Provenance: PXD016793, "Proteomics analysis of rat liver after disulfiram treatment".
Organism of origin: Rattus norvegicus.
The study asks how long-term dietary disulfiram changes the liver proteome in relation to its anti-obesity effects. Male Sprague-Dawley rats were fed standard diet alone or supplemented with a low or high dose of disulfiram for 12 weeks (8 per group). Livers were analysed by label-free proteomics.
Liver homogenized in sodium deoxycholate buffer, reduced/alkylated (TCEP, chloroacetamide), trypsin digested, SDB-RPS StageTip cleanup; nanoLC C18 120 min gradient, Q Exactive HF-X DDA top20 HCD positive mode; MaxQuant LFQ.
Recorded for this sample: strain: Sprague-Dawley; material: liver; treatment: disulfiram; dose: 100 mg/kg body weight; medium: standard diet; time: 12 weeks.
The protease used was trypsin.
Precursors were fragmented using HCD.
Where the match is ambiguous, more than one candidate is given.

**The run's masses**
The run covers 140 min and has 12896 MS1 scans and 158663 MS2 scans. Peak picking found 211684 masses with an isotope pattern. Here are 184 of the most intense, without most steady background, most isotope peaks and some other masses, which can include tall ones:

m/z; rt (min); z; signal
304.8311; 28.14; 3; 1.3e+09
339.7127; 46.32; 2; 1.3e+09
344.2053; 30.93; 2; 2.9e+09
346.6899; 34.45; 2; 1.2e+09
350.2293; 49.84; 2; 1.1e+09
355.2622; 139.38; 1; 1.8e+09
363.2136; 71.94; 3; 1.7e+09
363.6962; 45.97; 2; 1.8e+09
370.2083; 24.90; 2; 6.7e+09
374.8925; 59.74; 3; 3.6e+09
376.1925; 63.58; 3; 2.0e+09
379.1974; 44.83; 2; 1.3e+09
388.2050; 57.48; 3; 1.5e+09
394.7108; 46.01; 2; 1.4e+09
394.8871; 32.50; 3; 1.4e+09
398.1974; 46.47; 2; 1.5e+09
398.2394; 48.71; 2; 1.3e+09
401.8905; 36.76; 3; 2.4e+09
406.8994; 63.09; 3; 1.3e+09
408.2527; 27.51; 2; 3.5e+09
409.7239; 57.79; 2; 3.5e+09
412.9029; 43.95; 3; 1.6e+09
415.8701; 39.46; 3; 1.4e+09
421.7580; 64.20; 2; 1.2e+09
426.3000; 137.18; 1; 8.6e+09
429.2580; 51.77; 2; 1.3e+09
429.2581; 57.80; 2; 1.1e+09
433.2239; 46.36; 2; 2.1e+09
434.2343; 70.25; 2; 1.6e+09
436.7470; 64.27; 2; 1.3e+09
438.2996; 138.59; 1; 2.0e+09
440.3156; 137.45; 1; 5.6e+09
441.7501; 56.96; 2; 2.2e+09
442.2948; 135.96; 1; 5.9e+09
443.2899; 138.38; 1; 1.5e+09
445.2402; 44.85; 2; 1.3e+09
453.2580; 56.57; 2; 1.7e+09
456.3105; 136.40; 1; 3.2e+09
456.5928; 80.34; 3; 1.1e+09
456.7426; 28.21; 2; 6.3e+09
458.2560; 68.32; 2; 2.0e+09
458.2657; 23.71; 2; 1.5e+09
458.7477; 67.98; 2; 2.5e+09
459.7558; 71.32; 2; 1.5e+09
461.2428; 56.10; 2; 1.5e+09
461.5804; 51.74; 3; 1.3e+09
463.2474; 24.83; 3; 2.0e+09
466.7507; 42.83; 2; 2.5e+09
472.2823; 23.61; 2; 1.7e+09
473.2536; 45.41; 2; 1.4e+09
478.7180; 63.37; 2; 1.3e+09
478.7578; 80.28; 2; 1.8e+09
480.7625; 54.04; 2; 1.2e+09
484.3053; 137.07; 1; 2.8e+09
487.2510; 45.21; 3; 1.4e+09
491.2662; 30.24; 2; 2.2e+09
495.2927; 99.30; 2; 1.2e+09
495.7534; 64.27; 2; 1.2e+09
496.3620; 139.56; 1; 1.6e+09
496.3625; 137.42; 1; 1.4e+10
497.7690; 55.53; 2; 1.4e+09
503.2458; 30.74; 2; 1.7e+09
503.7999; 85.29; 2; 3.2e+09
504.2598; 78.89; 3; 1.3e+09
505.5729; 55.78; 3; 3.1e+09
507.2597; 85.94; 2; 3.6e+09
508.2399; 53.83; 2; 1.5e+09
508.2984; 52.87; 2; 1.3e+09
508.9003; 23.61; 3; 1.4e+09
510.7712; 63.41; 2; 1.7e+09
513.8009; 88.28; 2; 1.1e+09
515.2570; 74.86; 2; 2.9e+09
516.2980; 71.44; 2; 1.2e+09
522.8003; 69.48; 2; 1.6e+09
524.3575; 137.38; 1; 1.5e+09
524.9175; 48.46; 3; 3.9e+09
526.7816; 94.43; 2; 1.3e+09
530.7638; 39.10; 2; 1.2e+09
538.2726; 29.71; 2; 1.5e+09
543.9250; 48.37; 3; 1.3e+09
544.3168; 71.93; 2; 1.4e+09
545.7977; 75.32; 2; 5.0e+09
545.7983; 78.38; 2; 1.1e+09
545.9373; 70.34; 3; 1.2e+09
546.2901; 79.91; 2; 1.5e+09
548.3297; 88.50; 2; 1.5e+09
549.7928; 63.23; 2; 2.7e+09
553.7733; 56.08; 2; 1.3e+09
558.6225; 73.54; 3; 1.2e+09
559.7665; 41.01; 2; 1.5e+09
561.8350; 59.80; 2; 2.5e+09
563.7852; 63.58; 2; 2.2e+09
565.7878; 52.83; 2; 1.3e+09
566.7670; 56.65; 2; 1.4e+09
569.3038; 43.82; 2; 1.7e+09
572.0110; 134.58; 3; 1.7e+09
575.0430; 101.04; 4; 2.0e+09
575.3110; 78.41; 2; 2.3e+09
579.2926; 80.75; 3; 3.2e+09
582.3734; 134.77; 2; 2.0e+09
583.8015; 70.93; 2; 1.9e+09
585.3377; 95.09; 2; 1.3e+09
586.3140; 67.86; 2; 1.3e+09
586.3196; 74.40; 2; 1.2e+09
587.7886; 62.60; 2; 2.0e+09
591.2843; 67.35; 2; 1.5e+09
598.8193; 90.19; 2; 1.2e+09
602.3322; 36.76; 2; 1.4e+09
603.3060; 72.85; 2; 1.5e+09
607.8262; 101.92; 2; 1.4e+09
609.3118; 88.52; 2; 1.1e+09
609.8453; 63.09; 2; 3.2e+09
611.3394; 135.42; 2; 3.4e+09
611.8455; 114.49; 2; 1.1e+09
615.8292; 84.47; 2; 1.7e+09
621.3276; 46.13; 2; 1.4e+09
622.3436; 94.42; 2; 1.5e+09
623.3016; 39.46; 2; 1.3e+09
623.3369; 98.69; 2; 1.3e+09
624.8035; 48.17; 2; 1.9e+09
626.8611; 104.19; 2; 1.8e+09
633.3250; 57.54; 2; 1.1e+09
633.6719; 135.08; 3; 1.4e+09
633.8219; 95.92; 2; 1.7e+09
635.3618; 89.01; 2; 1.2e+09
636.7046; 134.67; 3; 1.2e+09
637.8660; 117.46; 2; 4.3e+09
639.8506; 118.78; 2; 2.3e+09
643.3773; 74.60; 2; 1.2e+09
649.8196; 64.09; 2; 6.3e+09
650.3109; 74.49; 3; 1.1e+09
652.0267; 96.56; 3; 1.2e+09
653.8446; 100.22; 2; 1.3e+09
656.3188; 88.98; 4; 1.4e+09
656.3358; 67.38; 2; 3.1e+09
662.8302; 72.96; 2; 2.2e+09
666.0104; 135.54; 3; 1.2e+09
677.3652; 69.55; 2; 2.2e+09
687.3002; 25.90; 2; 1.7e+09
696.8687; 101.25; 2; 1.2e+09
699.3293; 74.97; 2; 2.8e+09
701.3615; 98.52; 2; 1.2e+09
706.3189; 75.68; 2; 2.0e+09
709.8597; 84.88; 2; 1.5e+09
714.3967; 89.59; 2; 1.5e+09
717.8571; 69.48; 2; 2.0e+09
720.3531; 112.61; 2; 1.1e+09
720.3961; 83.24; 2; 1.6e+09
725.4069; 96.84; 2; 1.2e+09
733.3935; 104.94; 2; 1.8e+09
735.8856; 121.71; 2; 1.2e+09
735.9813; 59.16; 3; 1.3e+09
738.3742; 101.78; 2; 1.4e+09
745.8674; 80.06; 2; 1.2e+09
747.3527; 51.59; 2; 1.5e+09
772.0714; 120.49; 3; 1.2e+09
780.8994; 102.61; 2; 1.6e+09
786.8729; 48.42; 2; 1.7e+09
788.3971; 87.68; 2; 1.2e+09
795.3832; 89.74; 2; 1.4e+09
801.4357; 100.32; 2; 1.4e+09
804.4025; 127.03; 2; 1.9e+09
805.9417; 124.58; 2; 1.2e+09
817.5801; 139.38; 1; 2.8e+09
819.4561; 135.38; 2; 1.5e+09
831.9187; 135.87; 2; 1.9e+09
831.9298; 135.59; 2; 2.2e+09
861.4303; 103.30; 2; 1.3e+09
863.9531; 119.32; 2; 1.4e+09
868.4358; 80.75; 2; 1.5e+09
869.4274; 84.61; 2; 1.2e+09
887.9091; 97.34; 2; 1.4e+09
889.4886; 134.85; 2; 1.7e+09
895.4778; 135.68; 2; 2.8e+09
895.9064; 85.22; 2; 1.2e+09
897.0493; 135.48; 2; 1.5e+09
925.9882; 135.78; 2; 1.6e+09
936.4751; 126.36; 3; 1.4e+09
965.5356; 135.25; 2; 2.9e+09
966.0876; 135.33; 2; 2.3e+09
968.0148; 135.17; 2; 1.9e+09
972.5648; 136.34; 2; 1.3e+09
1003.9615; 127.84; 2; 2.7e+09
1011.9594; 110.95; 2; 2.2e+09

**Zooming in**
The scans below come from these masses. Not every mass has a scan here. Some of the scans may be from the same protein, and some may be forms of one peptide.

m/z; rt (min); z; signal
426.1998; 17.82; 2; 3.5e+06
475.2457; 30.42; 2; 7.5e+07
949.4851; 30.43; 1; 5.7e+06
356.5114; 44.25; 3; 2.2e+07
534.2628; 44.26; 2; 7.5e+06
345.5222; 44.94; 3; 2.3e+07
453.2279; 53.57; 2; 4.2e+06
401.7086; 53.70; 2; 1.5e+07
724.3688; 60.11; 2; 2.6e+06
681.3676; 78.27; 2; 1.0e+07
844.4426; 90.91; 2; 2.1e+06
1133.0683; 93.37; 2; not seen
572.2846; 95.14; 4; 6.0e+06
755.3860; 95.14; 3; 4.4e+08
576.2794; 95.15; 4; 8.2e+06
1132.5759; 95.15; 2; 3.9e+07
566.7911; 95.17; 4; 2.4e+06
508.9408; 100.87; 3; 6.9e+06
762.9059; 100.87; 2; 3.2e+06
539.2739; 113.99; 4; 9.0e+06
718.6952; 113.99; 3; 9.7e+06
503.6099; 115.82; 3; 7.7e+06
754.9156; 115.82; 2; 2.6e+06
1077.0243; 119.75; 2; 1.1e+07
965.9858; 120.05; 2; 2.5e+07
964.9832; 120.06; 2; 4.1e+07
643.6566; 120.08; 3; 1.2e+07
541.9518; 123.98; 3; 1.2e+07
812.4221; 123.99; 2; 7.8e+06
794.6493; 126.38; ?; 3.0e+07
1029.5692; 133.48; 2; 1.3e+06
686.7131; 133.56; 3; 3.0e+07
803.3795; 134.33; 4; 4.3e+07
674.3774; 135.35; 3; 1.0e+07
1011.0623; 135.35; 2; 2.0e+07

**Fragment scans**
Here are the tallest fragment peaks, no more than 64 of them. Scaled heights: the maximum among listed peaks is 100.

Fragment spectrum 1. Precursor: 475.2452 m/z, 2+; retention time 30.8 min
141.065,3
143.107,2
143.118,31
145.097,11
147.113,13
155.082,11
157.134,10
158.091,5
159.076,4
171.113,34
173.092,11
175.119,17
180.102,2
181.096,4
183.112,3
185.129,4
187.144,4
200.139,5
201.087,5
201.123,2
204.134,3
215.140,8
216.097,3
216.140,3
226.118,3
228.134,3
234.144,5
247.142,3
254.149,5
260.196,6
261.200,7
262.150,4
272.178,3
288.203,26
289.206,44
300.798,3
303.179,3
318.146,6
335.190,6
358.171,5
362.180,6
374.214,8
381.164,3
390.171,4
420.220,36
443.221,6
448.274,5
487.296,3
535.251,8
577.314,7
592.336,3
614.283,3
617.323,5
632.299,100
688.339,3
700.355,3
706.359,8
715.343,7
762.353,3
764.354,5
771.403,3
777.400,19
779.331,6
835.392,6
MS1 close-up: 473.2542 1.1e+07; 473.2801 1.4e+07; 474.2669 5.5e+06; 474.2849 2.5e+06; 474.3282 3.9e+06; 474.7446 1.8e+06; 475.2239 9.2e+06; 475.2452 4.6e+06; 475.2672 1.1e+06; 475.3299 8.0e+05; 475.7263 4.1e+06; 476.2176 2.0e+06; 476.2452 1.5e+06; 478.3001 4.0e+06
Candidate: ATAEEITSK 99%
Protein: 2,4-dienoyl-CoA reductase [(3E)-enoyl-CoA-producing], mitochondrial (Decr1, Q64591)
Ions assigned: 145.10 = a2 | 147.11 = y1 | 155.08 = b2-H2O | 173.09 = b2 | 226.12 = b3-H2O | 234.14 = y2 | 335.19 = y3 | 448.27 = y4 | 577.31 = y5 | 688.34 = y6-H2O | 706.36 = y6 | 777.40 = y7

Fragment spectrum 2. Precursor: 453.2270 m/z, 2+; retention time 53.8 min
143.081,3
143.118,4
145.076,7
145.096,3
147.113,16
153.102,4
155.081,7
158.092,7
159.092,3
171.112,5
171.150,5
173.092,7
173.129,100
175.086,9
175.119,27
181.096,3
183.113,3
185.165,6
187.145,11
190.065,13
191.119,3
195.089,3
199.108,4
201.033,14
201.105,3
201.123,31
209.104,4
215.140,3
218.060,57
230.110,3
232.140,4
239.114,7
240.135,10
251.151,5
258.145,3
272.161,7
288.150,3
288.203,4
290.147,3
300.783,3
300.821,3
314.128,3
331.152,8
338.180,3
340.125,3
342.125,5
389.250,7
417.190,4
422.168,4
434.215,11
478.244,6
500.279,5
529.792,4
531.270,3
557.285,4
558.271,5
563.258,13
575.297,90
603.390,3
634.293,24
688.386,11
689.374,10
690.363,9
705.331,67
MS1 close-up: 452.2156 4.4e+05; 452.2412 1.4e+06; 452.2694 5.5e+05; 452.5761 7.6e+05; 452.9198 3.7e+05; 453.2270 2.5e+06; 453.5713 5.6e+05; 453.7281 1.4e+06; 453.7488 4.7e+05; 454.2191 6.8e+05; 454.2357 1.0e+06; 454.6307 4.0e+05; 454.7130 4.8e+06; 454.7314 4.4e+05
Candidate: SLAAEW(ox)GR 90%
Protein: 2,4-dienoyl-CoA reductase [(3E)-enoyl-CoA-producing], mitochondrial (Decr1, Q64591)
Ions assigned: 143.08 = int. AA | 158.09 = y1-NH3 | 159.09 = imm(W) | 173.13 = a2 | 175.12 = y1 | 183.11 = b2-H2O | 201.12 = b2 | 232.14 = y2 | 272.16 = b3 | 417.19 = y3-NH3 | 434.22 = y3 | 563.26 = y4 | 634.29 = y5 | 705.33 = y6

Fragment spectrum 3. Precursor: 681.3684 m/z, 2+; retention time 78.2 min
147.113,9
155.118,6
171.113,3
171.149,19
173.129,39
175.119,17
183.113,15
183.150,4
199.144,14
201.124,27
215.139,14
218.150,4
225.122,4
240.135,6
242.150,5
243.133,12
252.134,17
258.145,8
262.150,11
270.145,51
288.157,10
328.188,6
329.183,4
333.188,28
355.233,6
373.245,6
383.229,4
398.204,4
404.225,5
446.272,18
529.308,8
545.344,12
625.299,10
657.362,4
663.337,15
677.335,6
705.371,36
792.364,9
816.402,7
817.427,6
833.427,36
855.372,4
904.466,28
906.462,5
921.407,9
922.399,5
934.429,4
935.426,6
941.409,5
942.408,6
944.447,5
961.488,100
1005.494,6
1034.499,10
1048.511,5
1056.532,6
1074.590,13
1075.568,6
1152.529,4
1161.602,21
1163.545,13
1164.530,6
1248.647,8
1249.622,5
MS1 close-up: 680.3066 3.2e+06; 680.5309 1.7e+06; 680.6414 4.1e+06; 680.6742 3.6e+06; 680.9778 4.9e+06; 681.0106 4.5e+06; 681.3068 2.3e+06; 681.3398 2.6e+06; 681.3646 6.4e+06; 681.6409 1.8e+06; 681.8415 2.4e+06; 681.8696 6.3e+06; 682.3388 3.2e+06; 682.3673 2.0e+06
Candidate: LSSLGAQC(cam)VIASR 90%
Protein: 2,4-dienoyl-CoA reductase [(3E)-enoyl-CoA-producing], mitochondrial (Decr1, Q64591)
Ions assigned: 171.11 = int. LG | 173.13 = a2 | 175.12 = y1 | 183.11 = b2-H2O | 201.12 = b2 | 240.14 = int. SLG-H2O | 242.15 = int. LGA | 258.15 = int. SLG | 262.15 = y2 | 270.15 = b3-H2O | 288.16 = b3 | 329.18 = int. SLGA | 333.19 = y3 | 383.23 = b4-H2O | 446.27 = y4 | 529.31 = b6 | 545.34 = y5 | 657.36 = b7 | 705.37 = y6 | 816.40 = y7-NH3 | 833.43 = y7 | 904.47 = y8 | 944.45 = y9-NH3 | 961.49 = y9 | 1074.59 = y10 | 1161.60 = y11 | 1248.65 = y12

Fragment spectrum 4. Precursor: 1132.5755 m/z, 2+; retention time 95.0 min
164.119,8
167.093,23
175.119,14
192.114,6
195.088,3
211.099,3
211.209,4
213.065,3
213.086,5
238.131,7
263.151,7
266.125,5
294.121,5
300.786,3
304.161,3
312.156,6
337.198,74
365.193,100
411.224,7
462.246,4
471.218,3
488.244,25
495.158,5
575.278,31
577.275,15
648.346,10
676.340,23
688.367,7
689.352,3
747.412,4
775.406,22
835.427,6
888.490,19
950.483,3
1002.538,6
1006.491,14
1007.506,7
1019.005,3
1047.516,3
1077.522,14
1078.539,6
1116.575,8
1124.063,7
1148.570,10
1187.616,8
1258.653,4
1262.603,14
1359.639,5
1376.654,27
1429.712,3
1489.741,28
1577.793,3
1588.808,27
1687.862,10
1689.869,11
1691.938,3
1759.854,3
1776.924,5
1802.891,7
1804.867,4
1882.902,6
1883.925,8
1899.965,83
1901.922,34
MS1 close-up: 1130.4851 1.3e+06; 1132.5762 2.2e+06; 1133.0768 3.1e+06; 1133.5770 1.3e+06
Candidate: VAGHPDVVINNAAGNFISPSER 99%
Protein: 2,4-dienoyl-CoA reductase [(3E)-enoyl-CoA-producing], mitochondrial (Decr1, Q64591)
Ions assigned: 167.09 = int. GH-CO | 175.12 = y1 | 195.09 = int. GH | 213.09 = int. PD | 266.13 = int. AGH | 304.16 = y2 | 312.16 = int. PDV | 337.20 = a4 | 365.19 = b4 | 411.22 = int. PDVV | 462.25 = b5 | 471.22 = y4-NH3 | 488.24 = y4 | 575.28 = y5 | 577.28 = b6 | 648.35 = a7 | 676.34 = b7 | 688.37 = y6 | 747.41 = a8 | 775.41 = b8 | 835.43 = y7 | 888.49 = b9 | 950.48 = y18(2+) | 1002.54 = b10 | 1006.49 = y9 | 1019.01 = y19(2+) | 1047.52 = y20(2+) | 1077.52 = y10 | 1116.58 = b11 | 1124.06 = precursor-NH3(2+) | 1148.57 = y11 | 1187.62 = b12 | 1258.65 = b13 | 1262.60 = y12 | 1359.64 = y13-NH3 | 1376.65 = y13 | 1429.71 = b15 | 1489.74 = y14 | 1588.81 = y15 | 1687.86 = y16 | 1689.87 = b17 | 1759.85 = b18-NH3 | 1776.92 = b18 | 1802.89 = y17 | 1882.90 = y18-NH3 | 1899.97 = y18

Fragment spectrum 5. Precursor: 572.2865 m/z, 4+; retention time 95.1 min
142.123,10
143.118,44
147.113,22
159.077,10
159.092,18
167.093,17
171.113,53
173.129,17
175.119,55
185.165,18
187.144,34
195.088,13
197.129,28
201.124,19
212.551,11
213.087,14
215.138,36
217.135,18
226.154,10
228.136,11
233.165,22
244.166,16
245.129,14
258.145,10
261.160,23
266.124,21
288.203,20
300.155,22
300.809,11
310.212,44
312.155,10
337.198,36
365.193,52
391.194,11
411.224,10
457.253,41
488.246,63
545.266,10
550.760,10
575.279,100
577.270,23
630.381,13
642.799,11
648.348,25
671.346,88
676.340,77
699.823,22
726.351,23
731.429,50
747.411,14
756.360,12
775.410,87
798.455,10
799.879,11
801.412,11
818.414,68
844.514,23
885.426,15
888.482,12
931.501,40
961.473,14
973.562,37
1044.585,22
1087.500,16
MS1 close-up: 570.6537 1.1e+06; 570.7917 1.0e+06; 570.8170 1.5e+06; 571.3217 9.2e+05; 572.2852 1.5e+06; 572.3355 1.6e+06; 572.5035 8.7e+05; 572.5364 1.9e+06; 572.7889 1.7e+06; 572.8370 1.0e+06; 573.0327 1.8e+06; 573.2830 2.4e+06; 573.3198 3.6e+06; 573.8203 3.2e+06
Candidate: no peptide assigned

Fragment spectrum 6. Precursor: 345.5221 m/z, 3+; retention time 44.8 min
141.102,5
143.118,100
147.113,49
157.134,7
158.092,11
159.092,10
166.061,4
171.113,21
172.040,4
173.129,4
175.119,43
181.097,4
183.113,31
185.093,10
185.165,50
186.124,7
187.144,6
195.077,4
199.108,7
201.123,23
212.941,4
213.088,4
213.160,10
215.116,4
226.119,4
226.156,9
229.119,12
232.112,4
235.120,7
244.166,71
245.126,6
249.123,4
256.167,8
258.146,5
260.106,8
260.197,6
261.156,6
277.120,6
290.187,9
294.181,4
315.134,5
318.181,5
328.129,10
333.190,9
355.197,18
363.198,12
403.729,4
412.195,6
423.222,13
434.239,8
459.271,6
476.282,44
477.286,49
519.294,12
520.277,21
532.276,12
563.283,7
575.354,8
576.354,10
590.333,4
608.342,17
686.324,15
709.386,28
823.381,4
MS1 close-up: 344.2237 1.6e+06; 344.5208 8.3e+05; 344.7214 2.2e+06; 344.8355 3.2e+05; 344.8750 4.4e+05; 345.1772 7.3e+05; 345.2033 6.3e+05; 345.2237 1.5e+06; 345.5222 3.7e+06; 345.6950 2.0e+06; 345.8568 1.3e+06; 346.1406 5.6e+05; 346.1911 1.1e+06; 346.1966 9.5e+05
Candidate: LDPTGKFEK 99%
Protein: 2,4-dienoyl-CoA reductase [(3E)-enoyl-CoA-producing], mitochondrial (Decr1, Q64591)
Ions assigned: 147.11 = y1 | 201.12 = a2 | 229.12 = b2 | 258.15 = y2-H2O | 355.20 = y6(2+) | 403.73 = y7(2+) | 423.22 = y3 | 590.33 = y5-H2O | 608.34 = y5 | 709.39 = y6

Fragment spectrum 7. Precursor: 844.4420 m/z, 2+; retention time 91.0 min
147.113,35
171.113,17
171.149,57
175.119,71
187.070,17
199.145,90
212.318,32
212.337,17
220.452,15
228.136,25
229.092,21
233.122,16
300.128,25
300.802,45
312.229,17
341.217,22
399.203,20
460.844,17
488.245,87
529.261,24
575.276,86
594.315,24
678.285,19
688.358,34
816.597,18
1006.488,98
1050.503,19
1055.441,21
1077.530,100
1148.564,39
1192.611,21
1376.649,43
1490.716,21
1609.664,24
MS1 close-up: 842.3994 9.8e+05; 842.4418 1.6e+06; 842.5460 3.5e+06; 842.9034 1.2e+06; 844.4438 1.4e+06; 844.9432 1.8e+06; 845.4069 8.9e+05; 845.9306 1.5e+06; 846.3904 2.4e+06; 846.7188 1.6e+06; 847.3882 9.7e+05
Compared with scan 4, the neutral mass is about 576.27 Da lighter. Recurring here: scan 4's y1, y4, y5, y6, y9, y10, y11 and y13. Shifted by that mass: scan 4's b8 to 199.15 (b2 here), b9 to 312.23 (b3 here).
Candidate: VVINNAAGNFISPSER 99%
Protein: 2,4-dienoyl-CoA reductase [(3E)-enoyl-CoA-producing], mitochondrial (Decr1, Q64591)
Ions assigned: 171.15 = a2 | 175.12 = y1 | 199.15 = b2 | 228.14 = int. IN | 229.09 = int. NN | 300.13 = int. NNA | 312.23 = b3 | 488.25 = y4 | 575.28 = y5 | 594.32 = b6-NH3 | 688.36 = y6 | 1006.49 = y9 | 1077.53 = y10 | 1148.56 = y11 | 1376.65 = y13

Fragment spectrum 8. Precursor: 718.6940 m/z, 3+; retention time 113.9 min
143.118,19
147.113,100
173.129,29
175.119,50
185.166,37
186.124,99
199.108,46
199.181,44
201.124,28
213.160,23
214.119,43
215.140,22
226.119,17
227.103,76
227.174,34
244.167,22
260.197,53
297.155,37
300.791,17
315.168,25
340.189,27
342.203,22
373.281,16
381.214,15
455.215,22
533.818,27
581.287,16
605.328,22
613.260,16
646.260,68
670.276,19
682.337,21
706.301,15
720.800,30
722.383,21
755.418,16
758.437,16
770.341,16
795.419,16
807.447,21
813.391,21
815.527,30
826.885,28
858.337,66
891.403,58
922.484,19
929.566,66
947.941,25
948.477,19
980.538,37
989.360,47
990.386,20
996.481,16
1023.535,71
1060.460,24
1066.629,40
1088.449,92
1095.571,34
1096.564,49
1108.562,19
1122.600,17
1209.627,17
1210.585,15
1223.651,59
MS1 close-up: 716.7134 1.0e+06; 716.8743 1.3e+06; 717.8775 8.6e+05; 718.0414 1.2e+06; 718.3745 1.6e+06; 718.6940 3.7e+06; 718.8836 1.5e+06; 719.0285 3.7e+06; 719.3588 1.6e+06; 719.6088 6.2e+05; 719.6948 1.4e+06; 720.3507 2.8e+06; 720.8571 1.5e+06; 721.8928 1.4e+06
Candidate: C(cam)DVRDPDMVHNTVLELIK 99%
Protein: 2,4-dienoyl-CoA reductase [(3E)-enoyl-CoA-producing], mitochondrial (Decr1, Q64591)
Ions assigned: 147.11 = y1 | 260.20 = y2 | 297.16 = int. NTV-H2O | 315.17 = int. NTV | 342.20 = int. VLE | 373.28 = y3 | 533.82 = y9(2+) | 613.26 = b10(2+) | 646.26 = b5 | 670.28 = b11(2+) | 720.80 = b12(2+) | 770.34 = b13(2+) | 815.53 = y7 | 826.89 = b14(2+) | 858.34 = b7 | 891.40 = b15(2+) | 929.57 = y8 | 947.94 = b16(2+) | 1060.46 = a9 | 1066.63 = y9 | 1088.45 = b9

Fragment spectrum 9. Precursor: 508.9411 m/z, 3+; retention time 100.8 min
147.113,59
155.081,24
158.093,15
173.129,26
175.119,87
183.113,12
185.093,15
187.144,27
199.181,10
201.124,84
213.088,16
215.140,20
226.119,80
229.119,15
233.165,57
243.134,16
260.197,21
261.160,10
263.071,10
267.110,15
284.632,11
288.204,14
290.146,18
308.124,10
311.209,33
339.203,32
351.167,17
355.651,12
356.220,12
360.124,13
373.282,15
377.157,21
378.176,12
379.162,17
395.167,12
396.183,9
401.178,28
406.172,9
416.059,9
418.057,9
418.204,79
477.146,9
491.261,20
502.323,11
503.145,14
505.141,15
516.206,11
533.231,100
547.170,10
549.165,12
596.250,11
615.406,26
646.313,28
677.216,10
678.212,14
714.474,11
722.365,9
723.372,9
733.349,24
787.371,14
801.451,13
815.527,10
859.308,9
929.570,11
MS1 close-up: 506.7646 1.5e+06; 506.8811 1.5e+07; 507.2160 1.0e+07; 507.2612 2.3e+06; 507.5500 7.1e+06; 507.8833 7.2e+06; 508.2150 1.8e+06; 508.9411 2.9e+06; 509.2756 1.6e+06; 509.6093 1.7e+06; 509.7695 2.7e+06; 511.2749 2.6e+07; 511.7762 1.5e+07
Relative to scan 8, the neutral mass is about 629.26 Da lighter. Recurring here: that scan's y1, y2, y3, y7 and y8. Moved by the same mass, divided by the ion's charge: that scan's b11(2+) to 355.65 (b6(2+) here), b12(2+) to 406.17 (b7(2+) here).
Candidate: PDM(ox)VHNTVLELIK 98%
Protein: 2,4-dienoyl-CoA reductase [(3E)-enoyl-CoA-producing], mitochondrial (Decr1, Q64591)
Ions assigned: 147.11 = y1 | 185.09 = a2 | 187.14 = y3(2+) | 213.09 = b2 | 260.20 = y2 | 355.65 = b6(2+) | 360.12 = b3 | 373.28 = y3 | 406.17 = b7(2+) | 502.32 = y4 | 596.25 = b5 | 615.41 = y5 | 714.47 = y6 | 815.53 = y7 | 929.57 = y8

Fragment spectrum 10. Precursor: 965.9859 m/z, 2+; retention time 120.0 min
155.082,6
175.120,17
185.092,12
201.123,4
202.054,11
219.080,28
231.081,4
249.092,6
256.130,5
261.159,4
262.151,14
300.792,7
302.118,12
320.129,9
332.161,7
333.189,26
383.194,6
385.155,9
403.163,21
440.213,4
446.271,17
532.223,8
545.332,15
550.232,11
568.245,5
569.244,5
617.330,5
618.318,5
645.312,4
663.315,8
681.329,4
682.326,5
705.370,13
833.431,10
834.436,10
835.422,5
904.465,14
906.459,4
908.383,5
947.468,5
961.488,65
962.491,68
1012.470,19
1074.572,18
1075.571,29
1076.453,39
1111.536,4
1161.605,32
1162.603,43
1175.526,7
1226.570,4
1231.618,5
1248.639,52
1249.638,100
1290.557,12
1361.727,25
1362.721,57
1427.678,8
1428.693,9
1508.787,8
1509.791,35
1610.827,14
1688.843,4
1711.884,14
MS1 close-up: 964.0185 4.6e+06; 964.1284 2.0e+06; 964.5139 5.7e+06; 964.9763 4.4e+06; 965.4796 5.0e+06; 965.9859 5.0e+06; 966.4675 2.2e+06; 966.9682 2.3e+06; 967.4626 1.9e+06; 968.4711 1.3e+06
Candidate: AM(ox)TTFLSSLGAQC(cam)VIASR with an M+2 precursor 99%
Protein: 2,4-dienoyl-CoA reductase [(3E)-enoyl-CoA-producing], mitochondrial (Decr1, Q64591)
Ions assigned: 155.08 = b2-CH4SO | 175.12 = y1 | 201.12 = int. LS | 219.08 = b2 | 231.08 = int. M(ox)T-H2O | 249.09 = int. M(ox)T | 256.13 = b3-CH4SO | 261.16 = int. FL | 262.15 = y2 | 302.12 = b3-H2O | 320.13 = b3 | 333.19 = y3 | 403.16 = b4-H2O | 446.27 = y4 | 550.23 = b5-H2O | 568.25 = b5 | 569.24 = b5 isotope | 617.33 = b6-CH4SO | 663.32 = b6-H2O | 681.33 = b6 | 705.37 = y6 | 833.43 = y7 | 834.44 = y7 isotope | 904.47 = y8 | 961.49 = y9 | 962.49 = y9 isotope | 1074.57 = y10 | 1075.57 = y10 isotope | 1161.61 = y11 | 1162.60 = y11 isotope | 1231.62 = y12-NH3 | 1248.64 = y12 | 1249.64 = y12 isotope | 1361.73 = y13 | 1362.72 = y13 isotope | 1508.79 = y14 | 1509.79 = y14 isotope

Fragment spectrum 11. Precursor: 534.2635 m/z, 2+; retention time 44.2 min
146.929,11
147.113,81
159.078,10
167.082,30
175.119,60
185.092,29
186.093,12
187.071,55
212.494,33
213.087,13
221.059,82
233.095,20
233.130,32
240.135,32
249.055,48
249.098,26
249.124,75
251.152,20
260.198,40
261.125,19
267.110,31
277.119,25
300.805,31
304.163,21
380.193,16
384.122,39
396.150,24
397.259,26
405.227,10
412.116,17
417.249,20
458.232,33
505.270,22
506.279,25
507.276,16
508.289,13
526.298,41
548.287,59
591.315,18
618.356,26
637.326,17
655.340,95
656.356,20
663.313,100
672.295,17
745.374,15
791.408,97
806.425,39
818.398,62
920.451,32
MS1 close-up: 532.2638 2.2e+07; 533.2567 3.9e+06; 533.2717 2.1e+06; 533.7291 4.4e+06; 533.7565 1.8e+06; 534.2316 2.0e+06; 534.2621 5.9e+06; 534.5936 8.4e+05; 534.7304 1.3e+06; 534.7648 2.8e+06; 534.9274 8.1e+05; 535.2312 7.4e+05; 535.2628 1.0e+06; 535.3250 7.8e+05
Candidate: FEKDMIER 99%
Protein: 2,4-dienoyl-CoA reductase [(3E)-enoyl-CoA-producing], mitochondrial (Decr1, Q64591)
Ions assigned: 175.12 = y1 | 249.12 = a2 | 277.12 = b2 | 304.16 = y2 | 417.25 = y3 | 548.29 = y4 | 663.31 = y5 | 791.41 = y6 | 920.45 = y7

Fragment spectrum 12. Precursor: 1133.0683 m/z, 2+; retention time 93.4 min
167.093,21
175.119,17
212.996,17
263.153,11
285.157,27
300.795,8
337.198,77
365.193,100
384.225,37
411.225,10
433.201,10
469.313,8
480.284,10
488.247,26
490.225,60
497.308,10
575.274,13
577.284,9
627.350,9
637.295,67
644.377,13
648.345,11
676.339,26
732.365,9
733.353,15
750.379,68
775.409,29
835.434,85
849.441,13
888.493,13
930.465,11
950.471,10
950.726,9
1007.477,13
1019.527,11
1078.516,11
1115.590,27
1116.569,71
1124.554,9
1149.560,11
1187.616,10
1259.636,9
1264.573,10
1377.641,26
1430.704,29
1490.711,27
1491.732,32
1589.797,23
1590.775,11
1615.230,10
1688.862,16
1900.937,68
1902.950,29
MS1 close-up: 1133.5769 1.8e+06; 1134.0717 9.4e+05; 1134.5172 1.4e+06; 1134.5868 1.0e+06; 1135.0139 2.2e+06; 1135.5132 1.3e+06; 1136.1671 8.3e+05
Against scan 4, the neutral mass is about 0.99 Da heavier. Recurring here: that scan's b8, b9, b11, b12, y1, y4, y5 and y7. Shifted by that mass: scan 4's b15 to 1430.70, y9 to 1007.48, y10 to 1078.52, y11 to 1149.56, y13 to 1377.64.
Candidate: VAGHPDVVINNAAGN(deam)FISPSER 99%
Protein: 2,4-dienoyl-CoA reductase [(3E)-enoyl-CoA-producing], mitochondrial (Decr1, Q64591)
Ions assigned: 175.12 = y1 | 337.20 = a4 | 365.19 = b4 | 411.23 = int. PDVV | 488.25 = y4 | 575.27 = y5 | 648.35 = a7 | 676.34 = b7 | 775.41 = b8 | 835.43 = y7 | 888.49 = b9 | 1007.48 = y9 | 1078.52 = y10 | 1116.57 = b11 | 1124.55 = precursor-NH3(2+) | 1149.56 = y11 | 1187.62 = b12 | 1377.64 = y13 | 1430.70 = b15 | 1490.71 = y14 | 1589.80 = y15 | 1688.86 = y16 | 1900.94 = y18

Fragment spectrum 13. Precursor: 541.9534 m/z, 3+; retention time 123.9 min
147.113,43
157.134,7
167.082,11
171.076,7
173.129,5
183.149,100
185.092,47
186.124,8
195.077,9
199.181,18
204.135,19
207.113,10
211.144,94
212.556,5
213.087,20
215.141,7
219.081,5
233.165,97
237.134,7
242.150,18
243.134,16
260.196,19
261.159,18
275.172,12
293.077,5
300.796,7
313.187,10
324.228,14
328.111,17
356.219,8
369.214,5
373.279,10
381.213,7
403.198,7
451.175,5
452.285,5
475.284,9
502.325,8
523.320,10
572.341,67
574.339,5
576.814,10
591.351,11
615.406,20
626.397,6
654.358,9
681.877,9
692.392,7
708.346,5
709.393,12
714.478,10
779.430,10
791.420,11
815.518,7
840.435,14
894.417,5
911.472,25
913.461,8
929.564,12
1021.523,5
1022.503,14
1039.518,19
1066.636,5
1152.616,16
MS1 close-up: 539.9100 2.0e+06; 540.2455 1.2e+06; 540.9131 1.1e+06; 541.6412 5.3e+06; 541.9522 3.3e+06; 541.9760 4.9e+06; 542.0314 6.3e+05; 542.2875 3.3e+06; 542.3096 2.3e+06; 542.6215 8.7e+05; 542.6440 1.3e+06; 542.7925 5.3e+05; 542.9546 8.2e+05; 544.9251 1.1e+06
Compared with scan 8, this peptide measures about 530.22 Da lighter. Recurring here: scan 8's y1, y2, y3, y7, y8 and y9. Moved by the same mass: that scan's b7 to 328.11 (b3 here).
Candidate: DPDMVHNTVLELIK 99%
Protein: 2,4-dienoyl-CoA reductase [(3E)-enoyl-CoA-producing], mitochondrial (Decr1, Q64591)
Ions assigned: 147.11 = y1 | 185.09 = a2 | 195.08 = b2-H2O | 213.09 = b2 | 260.20 = y2 | 328.11 = b3 | 356.22 = int. LEL | 373.28 = y3 | 502.33 = y4 | 574.34 = y10-H2O(2+) | 615.41 = y5 | 714.48 = y6 | 815.52 = y7 | 929.56 = y8 | 1066.64 = y9
Probably mixed in: LFPLIQAMHPSLAGK, charge 3, m/z 541.64; its peaks: 204.14 = y2 | 261.16 = b2 | 275.17 = y3 | 475.28 = y5 | 572.34 = y6 | 709.39 = y7 | 840.44 = y8 | 911.47 = y9 | 1152.62 = y11

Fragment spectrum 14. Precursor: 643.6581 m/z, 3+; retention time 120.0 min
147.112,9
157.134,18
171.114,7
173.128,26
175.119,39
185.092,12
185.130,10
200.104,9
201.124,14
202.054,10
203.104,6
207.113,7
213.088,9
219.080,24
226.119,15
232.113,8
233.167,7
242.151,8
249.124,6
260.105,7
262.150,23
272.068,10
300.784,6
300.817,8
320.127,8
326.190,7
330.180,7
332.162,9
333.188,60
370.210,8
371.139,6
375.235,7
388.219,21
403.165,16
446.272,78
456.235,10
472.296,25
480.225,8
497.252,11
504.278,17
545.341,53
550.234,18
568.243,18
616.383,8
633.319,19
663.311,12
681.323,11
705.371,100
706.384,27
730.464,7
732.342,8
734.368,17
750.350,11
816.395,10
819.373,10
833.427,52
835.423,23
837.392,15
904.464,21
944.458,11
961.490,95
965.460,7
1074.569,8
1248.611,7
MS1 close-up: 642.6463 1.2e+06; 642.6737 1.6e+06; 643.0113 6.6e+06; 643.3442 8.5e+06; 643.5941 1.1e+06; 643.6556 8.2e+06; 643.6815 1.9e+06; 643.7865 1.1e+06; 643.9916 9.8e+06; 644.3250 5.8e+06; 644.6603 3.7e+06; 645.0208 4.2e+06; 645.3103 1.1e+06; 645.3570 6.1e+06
Relative to scan 3, this peptide measures about 567.23 Da heavier. Recurring here: scan 3's y3, y4, y5, y6, y7, y8, y9 and y10.
Candidate: AM(ox)TTFLSSLGAQC(cam)VIASR 99%
Protein: 2,4-dienoyl-CoA reductase [(3E)-enoyl-CoA-producing], mitochondrial (Decr1, Q64591)
Ions assigned: 157.13 = int. IA-CO | 171.11 = int. LG | 173.13 = int. LS-CO | 175.12 = y1 | 185.09 = int. TT-H2O | 185.13 = int. IA | 200.10 = int. AQ | 201.12 = int. LS | 203.10 = int. TT | 219.08 = b2 | 232.11 = int. C(cam)V-CO | 242.15 = int. LGA | 249.12 = int. TF | 260.11 = int. C(cam)V | 262.15 = y2 | 320.13 = b3 | 333.19 = y3 | 370.21 = int. LGAQ | 403.17 = b4-H2O | 446.27 = y4 | 545.34 = y5 | 550.23 = b5-H2O | 568.24 = b5 | 663.31 = b6-H2O | 681.32 = b6 | 705.37 = y6 | 750.35 = b7-H2O | 816.40 = y7-NH3 | 833.43 = y7 | 904.46 = y8 | 944.46 = y9-NH3 | 961.49 = y9 | 1074.57 = y10
Probably mixed in: KLFIGGLSFETTEESLR, charge 3, m/z 643.01; its peaks: 375.24 = y3 | 504.28 = y4 | 616.38 = b6 | 633.32 = y5 | 734.37 = y6

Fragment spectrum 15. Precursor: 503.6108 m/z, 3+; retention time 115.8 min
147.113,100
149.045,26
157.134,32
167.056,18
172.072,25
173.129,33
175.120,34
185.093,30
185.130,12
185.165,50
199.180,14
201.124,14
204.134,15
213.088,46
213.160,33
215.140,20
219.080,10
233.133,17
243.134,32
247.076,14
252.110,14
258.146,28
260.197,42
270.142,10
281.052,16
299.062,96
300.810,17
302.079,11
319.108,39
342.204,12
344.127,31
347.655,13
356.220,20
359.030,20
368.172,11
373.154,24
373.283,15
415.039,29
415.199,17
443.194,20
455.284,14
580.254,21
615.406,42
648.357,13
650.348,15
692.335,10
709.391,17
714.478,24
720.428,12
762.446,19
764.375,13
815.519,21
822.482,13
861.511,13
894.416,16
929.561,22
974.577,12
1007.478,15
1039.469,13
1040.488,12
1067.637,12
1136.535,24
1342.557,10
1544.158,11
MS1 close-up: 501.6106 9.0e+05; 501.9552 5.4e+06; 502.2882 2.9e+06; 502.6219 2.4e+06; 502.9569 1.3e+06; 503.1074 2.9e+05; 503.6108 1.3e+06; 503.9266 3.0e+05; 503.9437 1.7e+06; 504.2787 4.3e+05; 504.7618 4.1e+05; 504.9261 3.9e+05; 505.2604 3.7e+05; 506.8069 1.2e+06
Compared with scan 9, the neutral mass is about 15.99 Da lighter. Recurring here: that scan's b2, y1, y2, y3, y5, y6, y7 and y8. Moved by the same mass, divided by the ion's charge: that scan's b3 to 344.13, b5 to 580.25, b6(2+) to 347.66.
Candidate: PDMVHNTVLELIK 99%
Protein: 2,4-dienoyl-CoA reductase [(3E)-enoyl-CoA-producing], mitochondrial (Decr1, Q64591)
Ions assigned: 147.11 = y1 | 185.09 = a2 | 213.09 = b2 | 260.20 = y2 | 342.20 = int. VLE | 344.13 = b3 | 347.66 = b6(2+) | 356.22 = int. LEL | 368.17 = int. MVH | 373.28 = y3 | 415.20 = a4 | 443.19 = b4 | 455.28 = int. VLEL | 580.25 = b5 | 615.41 = y5 | 714.48 = y6 | 815.52 = y7 | 894.42 = b8 | 929.56 = y8 | 1007.48 = b9 | 1136.54 = b10

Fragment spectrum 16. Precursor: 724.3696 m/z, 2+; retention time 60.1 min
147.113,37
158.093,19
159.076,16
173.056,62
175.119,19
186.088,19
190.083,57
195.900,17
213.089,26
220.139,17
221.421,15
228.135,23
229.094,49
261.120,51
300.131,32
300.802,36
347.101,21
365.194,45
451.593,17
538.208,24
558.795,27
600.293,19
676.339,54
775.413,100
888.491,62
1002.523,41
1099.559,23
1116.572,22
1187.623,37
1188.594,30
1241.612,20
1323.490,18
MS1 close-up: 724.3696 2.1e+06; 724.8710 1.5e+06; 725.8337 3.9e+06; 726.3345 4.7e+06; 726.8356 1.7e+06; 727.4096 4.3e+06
Compared with scan 4, this peptide measures about 816.41 Da lighter. Recurring here: that scan's b4, b7, b8, b9, b10, b11 and b12. Moved by the same mass: that scan's y9 to 190.08 (y2 here).
Candidate: VAGHPDVVINNAAGN 99%
Protein: 2,4-dienoyl-CoA reductase [(3E)-enoyl-CoA-producing], mitochondrial (Decr1, Q64591)
Ions assigned: 158.09 = int. NA-CO | 173.06 = y2-NH3 | 186.09 = int. NA | 190.08 = y2 | 213.09 = int. PD | 228.14 = b3 | 229.09 = int. NN | 261.12 = y3 | 300.13 = int. NNA | 365.19 = b4 | 558.80 = b11(2+) | 676.34 = b7 | 775.41 = b8 | 888.49 = b9 | 1002.52 = b10 | 1099.56 = b11-NH3 | 1116.57 = b11 | 1187.62 = b12 | 1241.61 = b13-NH3

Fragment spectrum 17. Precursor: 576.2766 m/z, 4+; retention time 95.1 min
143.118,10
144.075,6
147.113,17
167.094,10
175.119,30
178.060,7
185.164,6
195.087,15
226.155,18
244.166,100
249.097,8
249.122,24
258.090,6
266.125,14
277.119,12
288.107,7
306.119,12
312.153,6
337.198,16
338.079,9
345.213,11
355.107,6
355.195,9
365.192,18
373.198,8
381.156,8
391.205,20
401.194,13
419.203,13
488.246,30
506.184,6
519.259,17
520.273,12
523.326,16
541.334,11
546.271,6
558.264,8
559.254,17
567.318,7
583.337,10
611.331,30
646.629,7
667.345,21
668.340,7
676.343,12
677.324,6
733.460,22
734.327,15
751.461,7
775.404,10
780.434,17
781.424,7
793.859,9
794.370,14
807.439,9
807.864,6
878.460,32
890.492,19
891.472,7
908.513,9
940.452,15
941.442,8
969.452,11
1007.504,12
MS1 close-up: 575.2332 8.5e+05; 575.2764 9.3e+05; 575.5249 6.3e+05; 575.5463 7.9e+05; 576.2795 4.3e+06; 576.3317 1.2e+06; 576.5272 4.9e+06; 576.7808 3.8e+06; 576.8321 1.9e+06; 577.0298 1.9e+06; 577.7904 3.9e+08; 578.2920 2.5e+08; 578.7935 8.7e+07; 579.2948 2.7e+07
Candidate: no confident match

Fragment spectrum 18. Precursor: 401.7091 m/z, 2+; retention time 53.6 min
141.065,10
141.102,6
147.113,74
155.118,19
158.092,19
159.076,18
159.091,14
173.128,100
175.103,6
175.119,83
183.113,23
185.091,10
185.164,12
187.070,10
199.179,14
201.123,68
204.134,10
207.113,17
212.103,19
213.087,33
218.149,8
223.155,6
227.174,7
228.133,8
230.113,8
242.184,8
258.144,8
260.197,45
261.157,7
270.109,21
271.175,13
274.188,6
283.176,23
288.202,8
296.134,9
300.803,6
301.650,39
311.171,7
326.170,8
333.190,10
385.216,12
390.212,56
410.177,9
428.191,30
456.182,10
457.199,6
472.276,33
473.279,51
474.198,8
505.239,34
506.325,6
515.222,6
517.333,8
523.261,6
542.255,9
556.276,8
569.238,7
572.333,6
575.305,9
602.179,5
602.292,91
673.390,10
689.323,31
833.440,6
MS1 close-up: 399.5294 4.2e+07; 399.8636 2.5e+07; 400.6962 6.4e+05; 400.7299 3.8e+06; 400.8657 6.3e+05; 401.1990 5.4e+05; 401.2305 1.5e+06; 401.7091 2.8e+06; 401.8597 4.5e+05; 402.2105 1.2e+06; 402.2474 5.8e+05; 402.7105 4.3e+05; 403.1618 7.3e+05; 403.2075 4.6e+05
Candidate: LSPN(deam)GWK 99%
Protein: 2,4-dienoyl-CoA reductase [(3E)-enoyl-CoA-producing], mitochondrial (Decr1, Q64591)
Ions assigned: 147.11 = y1 | 159.09 = imm(W) | 173.13 = a2 | 183.11 = b2-H2O | 185.09 = int. SP | 201.12 = b2 | 213.09 = int. PN(deam) | 270.11 = int. PN(deam)G | 301.65 = y5(2+) | 333.19 = y2 | 390.21 = y3 | 505.24 = y4 | 602.29 = y5 | 689.32 = y6

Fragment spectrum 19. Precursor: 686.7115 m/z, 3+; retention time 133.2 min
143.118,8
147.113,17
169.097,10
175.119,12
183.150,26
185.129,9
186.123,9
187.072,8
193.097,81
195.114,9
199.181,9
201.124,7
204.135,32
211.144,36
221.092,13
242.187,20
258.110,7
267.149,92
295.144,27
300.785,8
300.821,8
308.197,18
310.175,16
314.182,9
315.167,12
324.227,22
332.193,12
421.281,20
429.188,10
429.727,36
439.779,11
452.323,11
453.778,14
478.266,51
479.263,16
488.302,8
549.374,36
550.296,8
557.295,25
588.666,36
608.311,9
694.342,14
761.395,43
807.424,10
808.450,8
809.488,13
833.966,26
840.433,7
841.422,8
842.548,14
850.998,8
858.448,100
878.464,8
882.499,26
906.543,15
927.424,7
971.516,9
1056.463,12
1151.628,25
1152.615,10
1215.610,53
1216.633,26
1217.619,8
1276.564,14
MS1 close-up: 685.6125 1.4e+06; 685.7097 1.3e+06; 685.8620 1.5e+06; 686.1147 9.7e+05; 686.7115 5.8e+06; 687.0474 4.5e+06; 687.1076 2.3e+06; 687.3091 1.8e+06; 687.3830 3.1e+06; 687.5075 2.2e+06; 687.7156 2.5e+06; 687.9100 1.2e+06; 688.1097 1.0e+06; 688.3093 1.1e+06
Candidate: FFPPILKPM(ox)LPPNAFQGK 99%
Protein: 2,4-dienoyl-CoA reductase [(3E)-enoyl-CoA-producing], mitochondrial (Decr1, Q64591)
Ions assigned: 147.11 = y1 | 183.15 = int. PI-CO | 186.12 = y2-H2O | 195.11 = int. PP | 204.14 = y2 | 211.14 = int. PI | 242.19 = int. LK | 267.15 = a2 | 295.14 = b2 | 308.20 = int. PPI | 314.18 = y3-H2O | 315.17 = y3-NH3 | 324.23 = int. PIL | 332.19 = y3 | 421.28 = int. PPIL | 429.73 = y8(2+) | 452.32 = int. PILK | 479.26 = y4 | 549.37 = int. PPILK | 550.30 = y5 | 588.67 = y16(3+) | 608.31 = y11(2+) | 761.40 = y7 | 833.97 = y15(2+) | 841.42 = y8-NH3 | 858.45 = y8 | 882.50 = y16(2+) | 971.52 = y9 | 1151.63 = y11-CH4SO | 1215.61 = y11

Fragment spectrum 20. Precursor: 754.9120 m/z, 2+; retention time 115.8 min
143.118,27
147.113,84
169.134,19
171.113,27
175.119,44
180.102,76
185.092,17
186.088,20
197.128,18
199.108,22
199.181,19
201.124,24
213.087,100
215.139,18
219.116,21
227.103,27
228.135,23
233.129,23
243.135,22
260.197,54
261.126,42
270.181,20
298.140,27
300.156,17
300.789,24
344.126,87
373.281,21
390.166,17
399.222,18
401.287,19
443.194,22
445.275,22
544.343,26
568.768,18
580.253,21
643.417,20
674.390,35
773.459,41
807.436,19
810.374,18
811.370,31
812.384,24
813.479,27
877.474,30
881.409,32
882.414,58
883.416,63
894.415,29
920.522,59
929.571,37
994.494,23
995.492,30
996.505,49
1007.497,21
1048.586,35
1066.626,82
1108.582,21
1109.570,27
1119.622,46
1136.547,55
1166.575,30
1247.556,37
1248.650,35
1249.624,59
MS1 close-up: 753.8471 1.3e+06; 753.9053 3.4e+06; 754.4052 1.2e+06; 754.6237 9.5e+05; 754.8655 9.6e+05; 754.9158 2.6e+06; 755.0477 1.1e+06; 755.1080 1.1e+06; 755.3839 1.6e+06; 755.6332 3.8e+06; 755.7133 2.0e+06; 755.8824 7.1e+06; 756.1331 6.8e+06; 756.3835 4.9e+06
The same neutral mass as scan 15, in a different charge state and at about the same time. The peaks in common include that scan's b5, b8, b9, b10, y1, y2, y3 and y8.
Candidate: PDMVHNTVLELIK 99%
Protein: 2,4-dienoyl-CoA reductase [(3E)-enoyl-CoA-producing], mitochondrial (Decr1, Q64591)
Ions assigned: 147.11 = y1 | 185.09 = a2 | 213.09 = b2 | 260.20 = y2 | 344.13 = b3 | 373.28 = y3 | 443.19 = b4 | 568.77 = b10(2+) | 580.25 = b5 | 894.42 = b8 | 929.57 = y8 | 1007.50 = b9 | 1066.63 = y9 | 1136.55 = b10 | 1249.62 = b11

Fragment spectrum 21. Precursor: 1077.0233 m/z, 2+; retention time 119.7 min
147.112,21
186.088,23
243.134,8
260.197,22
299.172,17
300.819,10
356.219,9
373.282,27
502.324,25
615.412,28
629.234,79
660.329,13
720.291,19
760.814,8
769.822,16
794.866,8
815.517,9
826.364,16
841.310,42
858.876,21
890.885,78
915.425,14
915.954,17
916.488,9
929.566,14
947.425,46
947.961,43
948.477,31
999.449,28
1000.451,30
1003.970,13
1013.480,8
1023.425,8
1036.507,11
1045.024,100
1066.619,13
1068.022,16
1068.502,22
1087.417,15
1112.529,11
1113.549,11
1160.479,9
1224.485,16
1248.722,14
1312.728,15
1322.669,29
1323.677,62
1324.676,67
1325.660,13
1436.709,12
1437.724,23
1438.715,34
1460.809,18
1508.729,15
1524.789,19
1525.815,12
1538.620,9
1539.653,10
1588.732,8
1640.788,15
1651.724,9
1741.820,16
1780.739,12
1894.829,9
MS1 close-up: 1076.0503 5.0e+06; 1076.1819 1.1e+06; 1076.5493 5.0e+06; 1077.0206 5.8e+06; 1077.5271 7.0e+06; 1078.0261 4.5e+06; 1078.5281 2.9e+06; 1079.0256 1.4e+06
Against scan 8, this peptide measures about 1.03 Da lighter. The peaks in common include that scan's y1, y2, y3, y7, y8 and y9. Moved by the same mass, divided by the ion's charge: scan 8's b9 to 1087.42, b12(2+) to 720.29, b13(2+) to 769.82, b14(2+) to 826.36, b15(2+) to 890.89.
Candidate: C(pyrocam)DVRDPDM(ox)VHNTVLELIK 70%
Protein: 2,4-dienoyl-CoA reductase [(3E)-enoyl-CoA-producing], mitochondrial (Decr1, Q64591), if the peptide is right
Ions assigned: 147.11 = y1 | 243.13 = int. LE | 260.20 = y2 | 356.22 = int. LEL | 373.28 = y3 | 502.32 = y4 | 615.41 = y5 | 629.23 = b5 | 720.29 = b12(2+) | 760.81 = b13-H2O(2+) | 769.82 = b13(2+) | 815.52 = y7 | 826.36 = b14(2+) | 841.31 = b7 | 890.89 = b15(2+) | 929.57 = y8 | 947.43 = b16(2+) | 1003.97 = b17(2+) | 1023.43 = b9-CH4SO | 1045.02 = precursor-CH4SO(2+) | 1066.62 = y9 | 1068.02 = precursor-H2O(2+) | 1068.50 = precursor-NH3(2+) | 1087.42 = b9 | 1160.48 = b10-CH4SO | 1224.49 = b10 | 1312.73 = y11 | 1460.81 = y13-CH4SO | 1524.79 = y13 | 1538.62 = b13 | 1651.72 = b14 | 1780.74 = b15

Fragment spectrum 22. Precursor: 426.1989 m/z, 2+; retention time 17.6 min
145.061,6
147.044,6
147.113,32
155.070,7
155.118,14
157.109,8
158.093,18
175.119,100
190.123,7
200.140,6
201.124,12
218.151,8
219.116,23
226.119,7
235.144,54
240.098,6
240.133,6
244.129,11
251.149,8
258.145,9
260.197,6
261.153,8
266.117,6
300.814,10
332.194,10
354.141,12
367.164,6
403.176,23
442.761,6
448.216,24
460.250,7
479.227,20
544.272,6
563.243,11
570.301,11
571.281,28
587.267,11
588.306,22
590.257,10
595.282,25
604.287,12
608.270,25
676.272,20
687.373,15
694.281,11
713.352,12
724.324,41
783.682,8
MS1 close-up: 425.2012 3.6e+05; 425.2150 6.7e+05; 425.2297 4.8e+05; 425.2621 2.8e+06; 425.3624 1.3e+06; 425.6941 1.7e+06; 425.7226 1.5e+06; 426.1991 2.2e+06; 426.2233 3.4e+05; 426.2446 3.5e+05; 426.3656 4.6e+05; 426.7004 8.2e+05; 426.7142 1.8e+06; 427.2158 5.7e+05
Candidate: SGVEAM(ox)NK 85%; alternatively RMDASDR with an M+1 precursor 5%
Different peptides fit this precursor.
Protein: 2,4-dienoyl-CoA reductase [(3E)-enoyl-CoA-producing], mitochondrial (Decr1, Q64591)
Ions assigned (best match): 145.06 = b2 | 147.11 = y1 | 226.12 = b3-H2O | 244.13 = b3 | 261.15 = y2 | 479.23 = y4 | 544.27 = y5-CH4SO | 590.26 = y5-H2O | 608.27 = y5

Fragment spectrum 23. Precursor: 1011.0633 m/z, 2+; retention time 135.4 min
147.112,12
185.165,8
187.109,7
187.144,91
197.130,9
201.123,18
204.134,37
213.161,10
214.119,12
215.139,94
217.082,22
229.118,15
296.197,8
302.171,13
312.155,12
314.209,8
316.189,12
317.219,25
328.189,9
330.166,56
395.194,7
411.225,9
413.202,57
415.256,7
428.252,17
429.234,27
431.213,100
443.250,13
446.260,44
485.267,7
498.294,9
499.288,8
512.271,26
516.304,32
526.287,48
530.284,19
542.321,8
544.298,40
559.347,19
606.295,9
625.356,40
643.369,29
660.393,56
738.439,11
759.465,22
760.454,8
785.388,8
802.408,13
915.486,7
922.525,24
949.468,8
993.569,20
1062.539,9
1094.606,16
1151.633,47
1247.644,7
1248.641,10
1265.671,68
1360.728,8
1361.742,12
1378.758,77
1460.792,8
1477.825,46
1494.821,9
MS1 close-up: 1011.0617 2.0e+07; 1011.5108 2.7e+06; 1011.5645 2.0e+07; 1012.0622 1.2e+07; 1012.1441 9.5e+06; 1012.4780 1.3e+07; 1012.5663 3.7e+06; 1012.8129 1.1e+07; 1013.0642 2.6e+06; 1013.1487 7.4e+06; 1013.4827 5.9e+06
Candidate: TITDIVLNGTAYVTIEIGK 99%
Protein: 2,4-dienoyl-CoA reductase [(3E)-enoyl-CoA-producing], mitochondrial (Decr1, Q64591)
Ions assigned: 147.11 = y1 | 185.17 = int. IV-CO | 187.11 = y2-NH3 | 187.14 = a2 | 197.13 = b2-H2O | 201.12 = int. VT | 204.13 = y2 | 213.16 = int. IV | 215.14 = b2 | 217.08 = int. TD | 229.12 = int. DI | 296.20 = int. VTI-H2O | 312.16 = int. ITD-H2O | 314.21 = int. VTI | 316.19 = b3 | 317.22 = y3 | 328.19 = int. DIV | 330.17 = int. ITD | 413.20 = b4-H2O | 428.25 = y4-H2O | 429.23 = y4-NH3 | 431.21 = b4 | 443.25 = int. ITDI | 446.26 = y4 | 516.30 = a5 | 526.29 = b5-H2O | 542.32 = y5-NH3 | 544.30 = b5 | 559.35 = y5 | 625.36 = b6-H2O | 643.37 = b6 | 660.39 = y6 | 738.44 = b7-H2O | 759.47 = y7 | 922.53 = y8 | 993.57 = y9 | 1094.61 = y10 | 1151.63 = y11 | 1248.64 = y12-NH3 | 1265.67 = y12 | 1361.74 = b13 | 1378.76 = y13 | 1460.79 = y14-NH3 | 1477.83 = y14

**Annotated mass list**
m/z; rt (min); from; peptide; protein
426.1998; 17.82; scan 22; SGVEAM(ox)NK; Decr1
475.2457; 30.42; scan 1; ATAEEITSK; Decr1
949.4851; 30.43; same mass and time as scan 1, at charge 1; ATAEEITSK; Decr1
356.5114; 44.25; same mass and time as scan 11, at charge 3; FEKDMIER; Decr1
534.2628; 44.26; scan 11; FEKDMIER; Decr1
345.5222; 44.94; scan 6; LDPTGKFEK; Decr1
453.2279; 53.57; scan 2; SLAAEW(ox)GR; Decr1
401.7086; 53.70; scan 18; LSPN(deam)GWK; Decr1
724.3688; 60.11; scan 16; VAGHPDVVINNAAGN; Decr1
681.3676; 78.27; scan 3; LSSLGAQC(cam)VIASR; Decr1
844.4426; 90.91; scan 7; VVINNAAGNFISPSER; Decr1
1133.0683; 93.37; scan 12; VAGHPDVVINNAAGN(deam)FISPSER; Decr1
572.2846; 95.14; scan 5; unknown; -
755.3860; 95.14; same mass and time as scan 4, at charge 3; VAGHPDVVINNAAGNFISPSER; Decr1
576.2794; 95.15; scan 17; unknown; -
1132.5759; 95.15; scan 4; VAGHPDVVINNAAGNFISPSER; Decr1
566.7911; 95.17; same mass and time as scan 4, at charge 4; VAGHPDVVINNAAGNFISPSER; Decr1
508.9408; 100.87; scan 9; PDM(ox)VHNTVLELIK; Decr1
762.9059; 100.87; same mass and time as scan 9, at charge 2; PDM(ox)VHNTVLELIK; Decr1
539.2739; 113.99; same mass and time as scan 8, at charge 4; C(cam)DVRDPDMVHNTVLELIK; Decr1
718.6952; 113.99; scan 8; C(cam)DVRDPDMVHNTVLELIK; Decr1
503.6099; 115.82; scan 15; PDMVHNTVLELIK; Decr1
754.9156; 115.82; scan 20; PDMVHNTVLELIK; Decr1
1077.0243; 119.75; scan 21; C(pyrocam)DVRDPDM(ox)VHNTVLELIK (uncertain); Decr1, if the peptide is right
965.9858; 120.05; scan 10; AM(ox)TTFLSSLGAQC(cam)VIASR with an M+2 precursor; Decr1
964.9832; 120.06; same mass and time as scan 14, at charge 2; AM(ox)TTFLSSLGAQC(cam)VIASR; Decr1
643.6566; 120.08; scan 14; AM(ox)TTFLSSLGAQC(cam)VIASR; Decr1
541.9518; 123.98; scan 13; DPDMVHNTVLELIK; Decr1
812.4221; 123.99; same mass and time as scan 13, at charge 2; DPDMVHNTVLELIK; Decr1
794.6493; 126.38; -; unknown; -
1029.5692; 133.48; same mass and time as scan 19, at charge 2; FFPPILKPM(ox)LPPNAFQGK; Decr1
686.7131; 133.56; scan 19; FFPPILKPM(ox)LPPNAFQGK; Decr1
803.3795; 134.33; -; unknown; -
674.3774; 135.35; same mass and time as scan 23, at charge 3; TITDIVLNGTAYVTIEIGK; Decr1
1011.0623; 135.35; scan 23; TITDIVLNGTAYVTIEIGK; Decr1

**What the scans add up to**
- Scans 1, 2, 3, 4, 6, 7, 8, 9, 10, 11, 12, 13, 14, 15, 16, 18, 19, 20, 22 and 23: 16 peptides of 2,4-dienoyl-CoA reductase [(3E)-enoyl-CoA-producing], mitochondrial (Decr1, Q64591). These scans cover residues 43-60, 74-91, 98-106, 116-181, 215-230 and 252-265 of its 335 residues. Scan 21 may belong here too.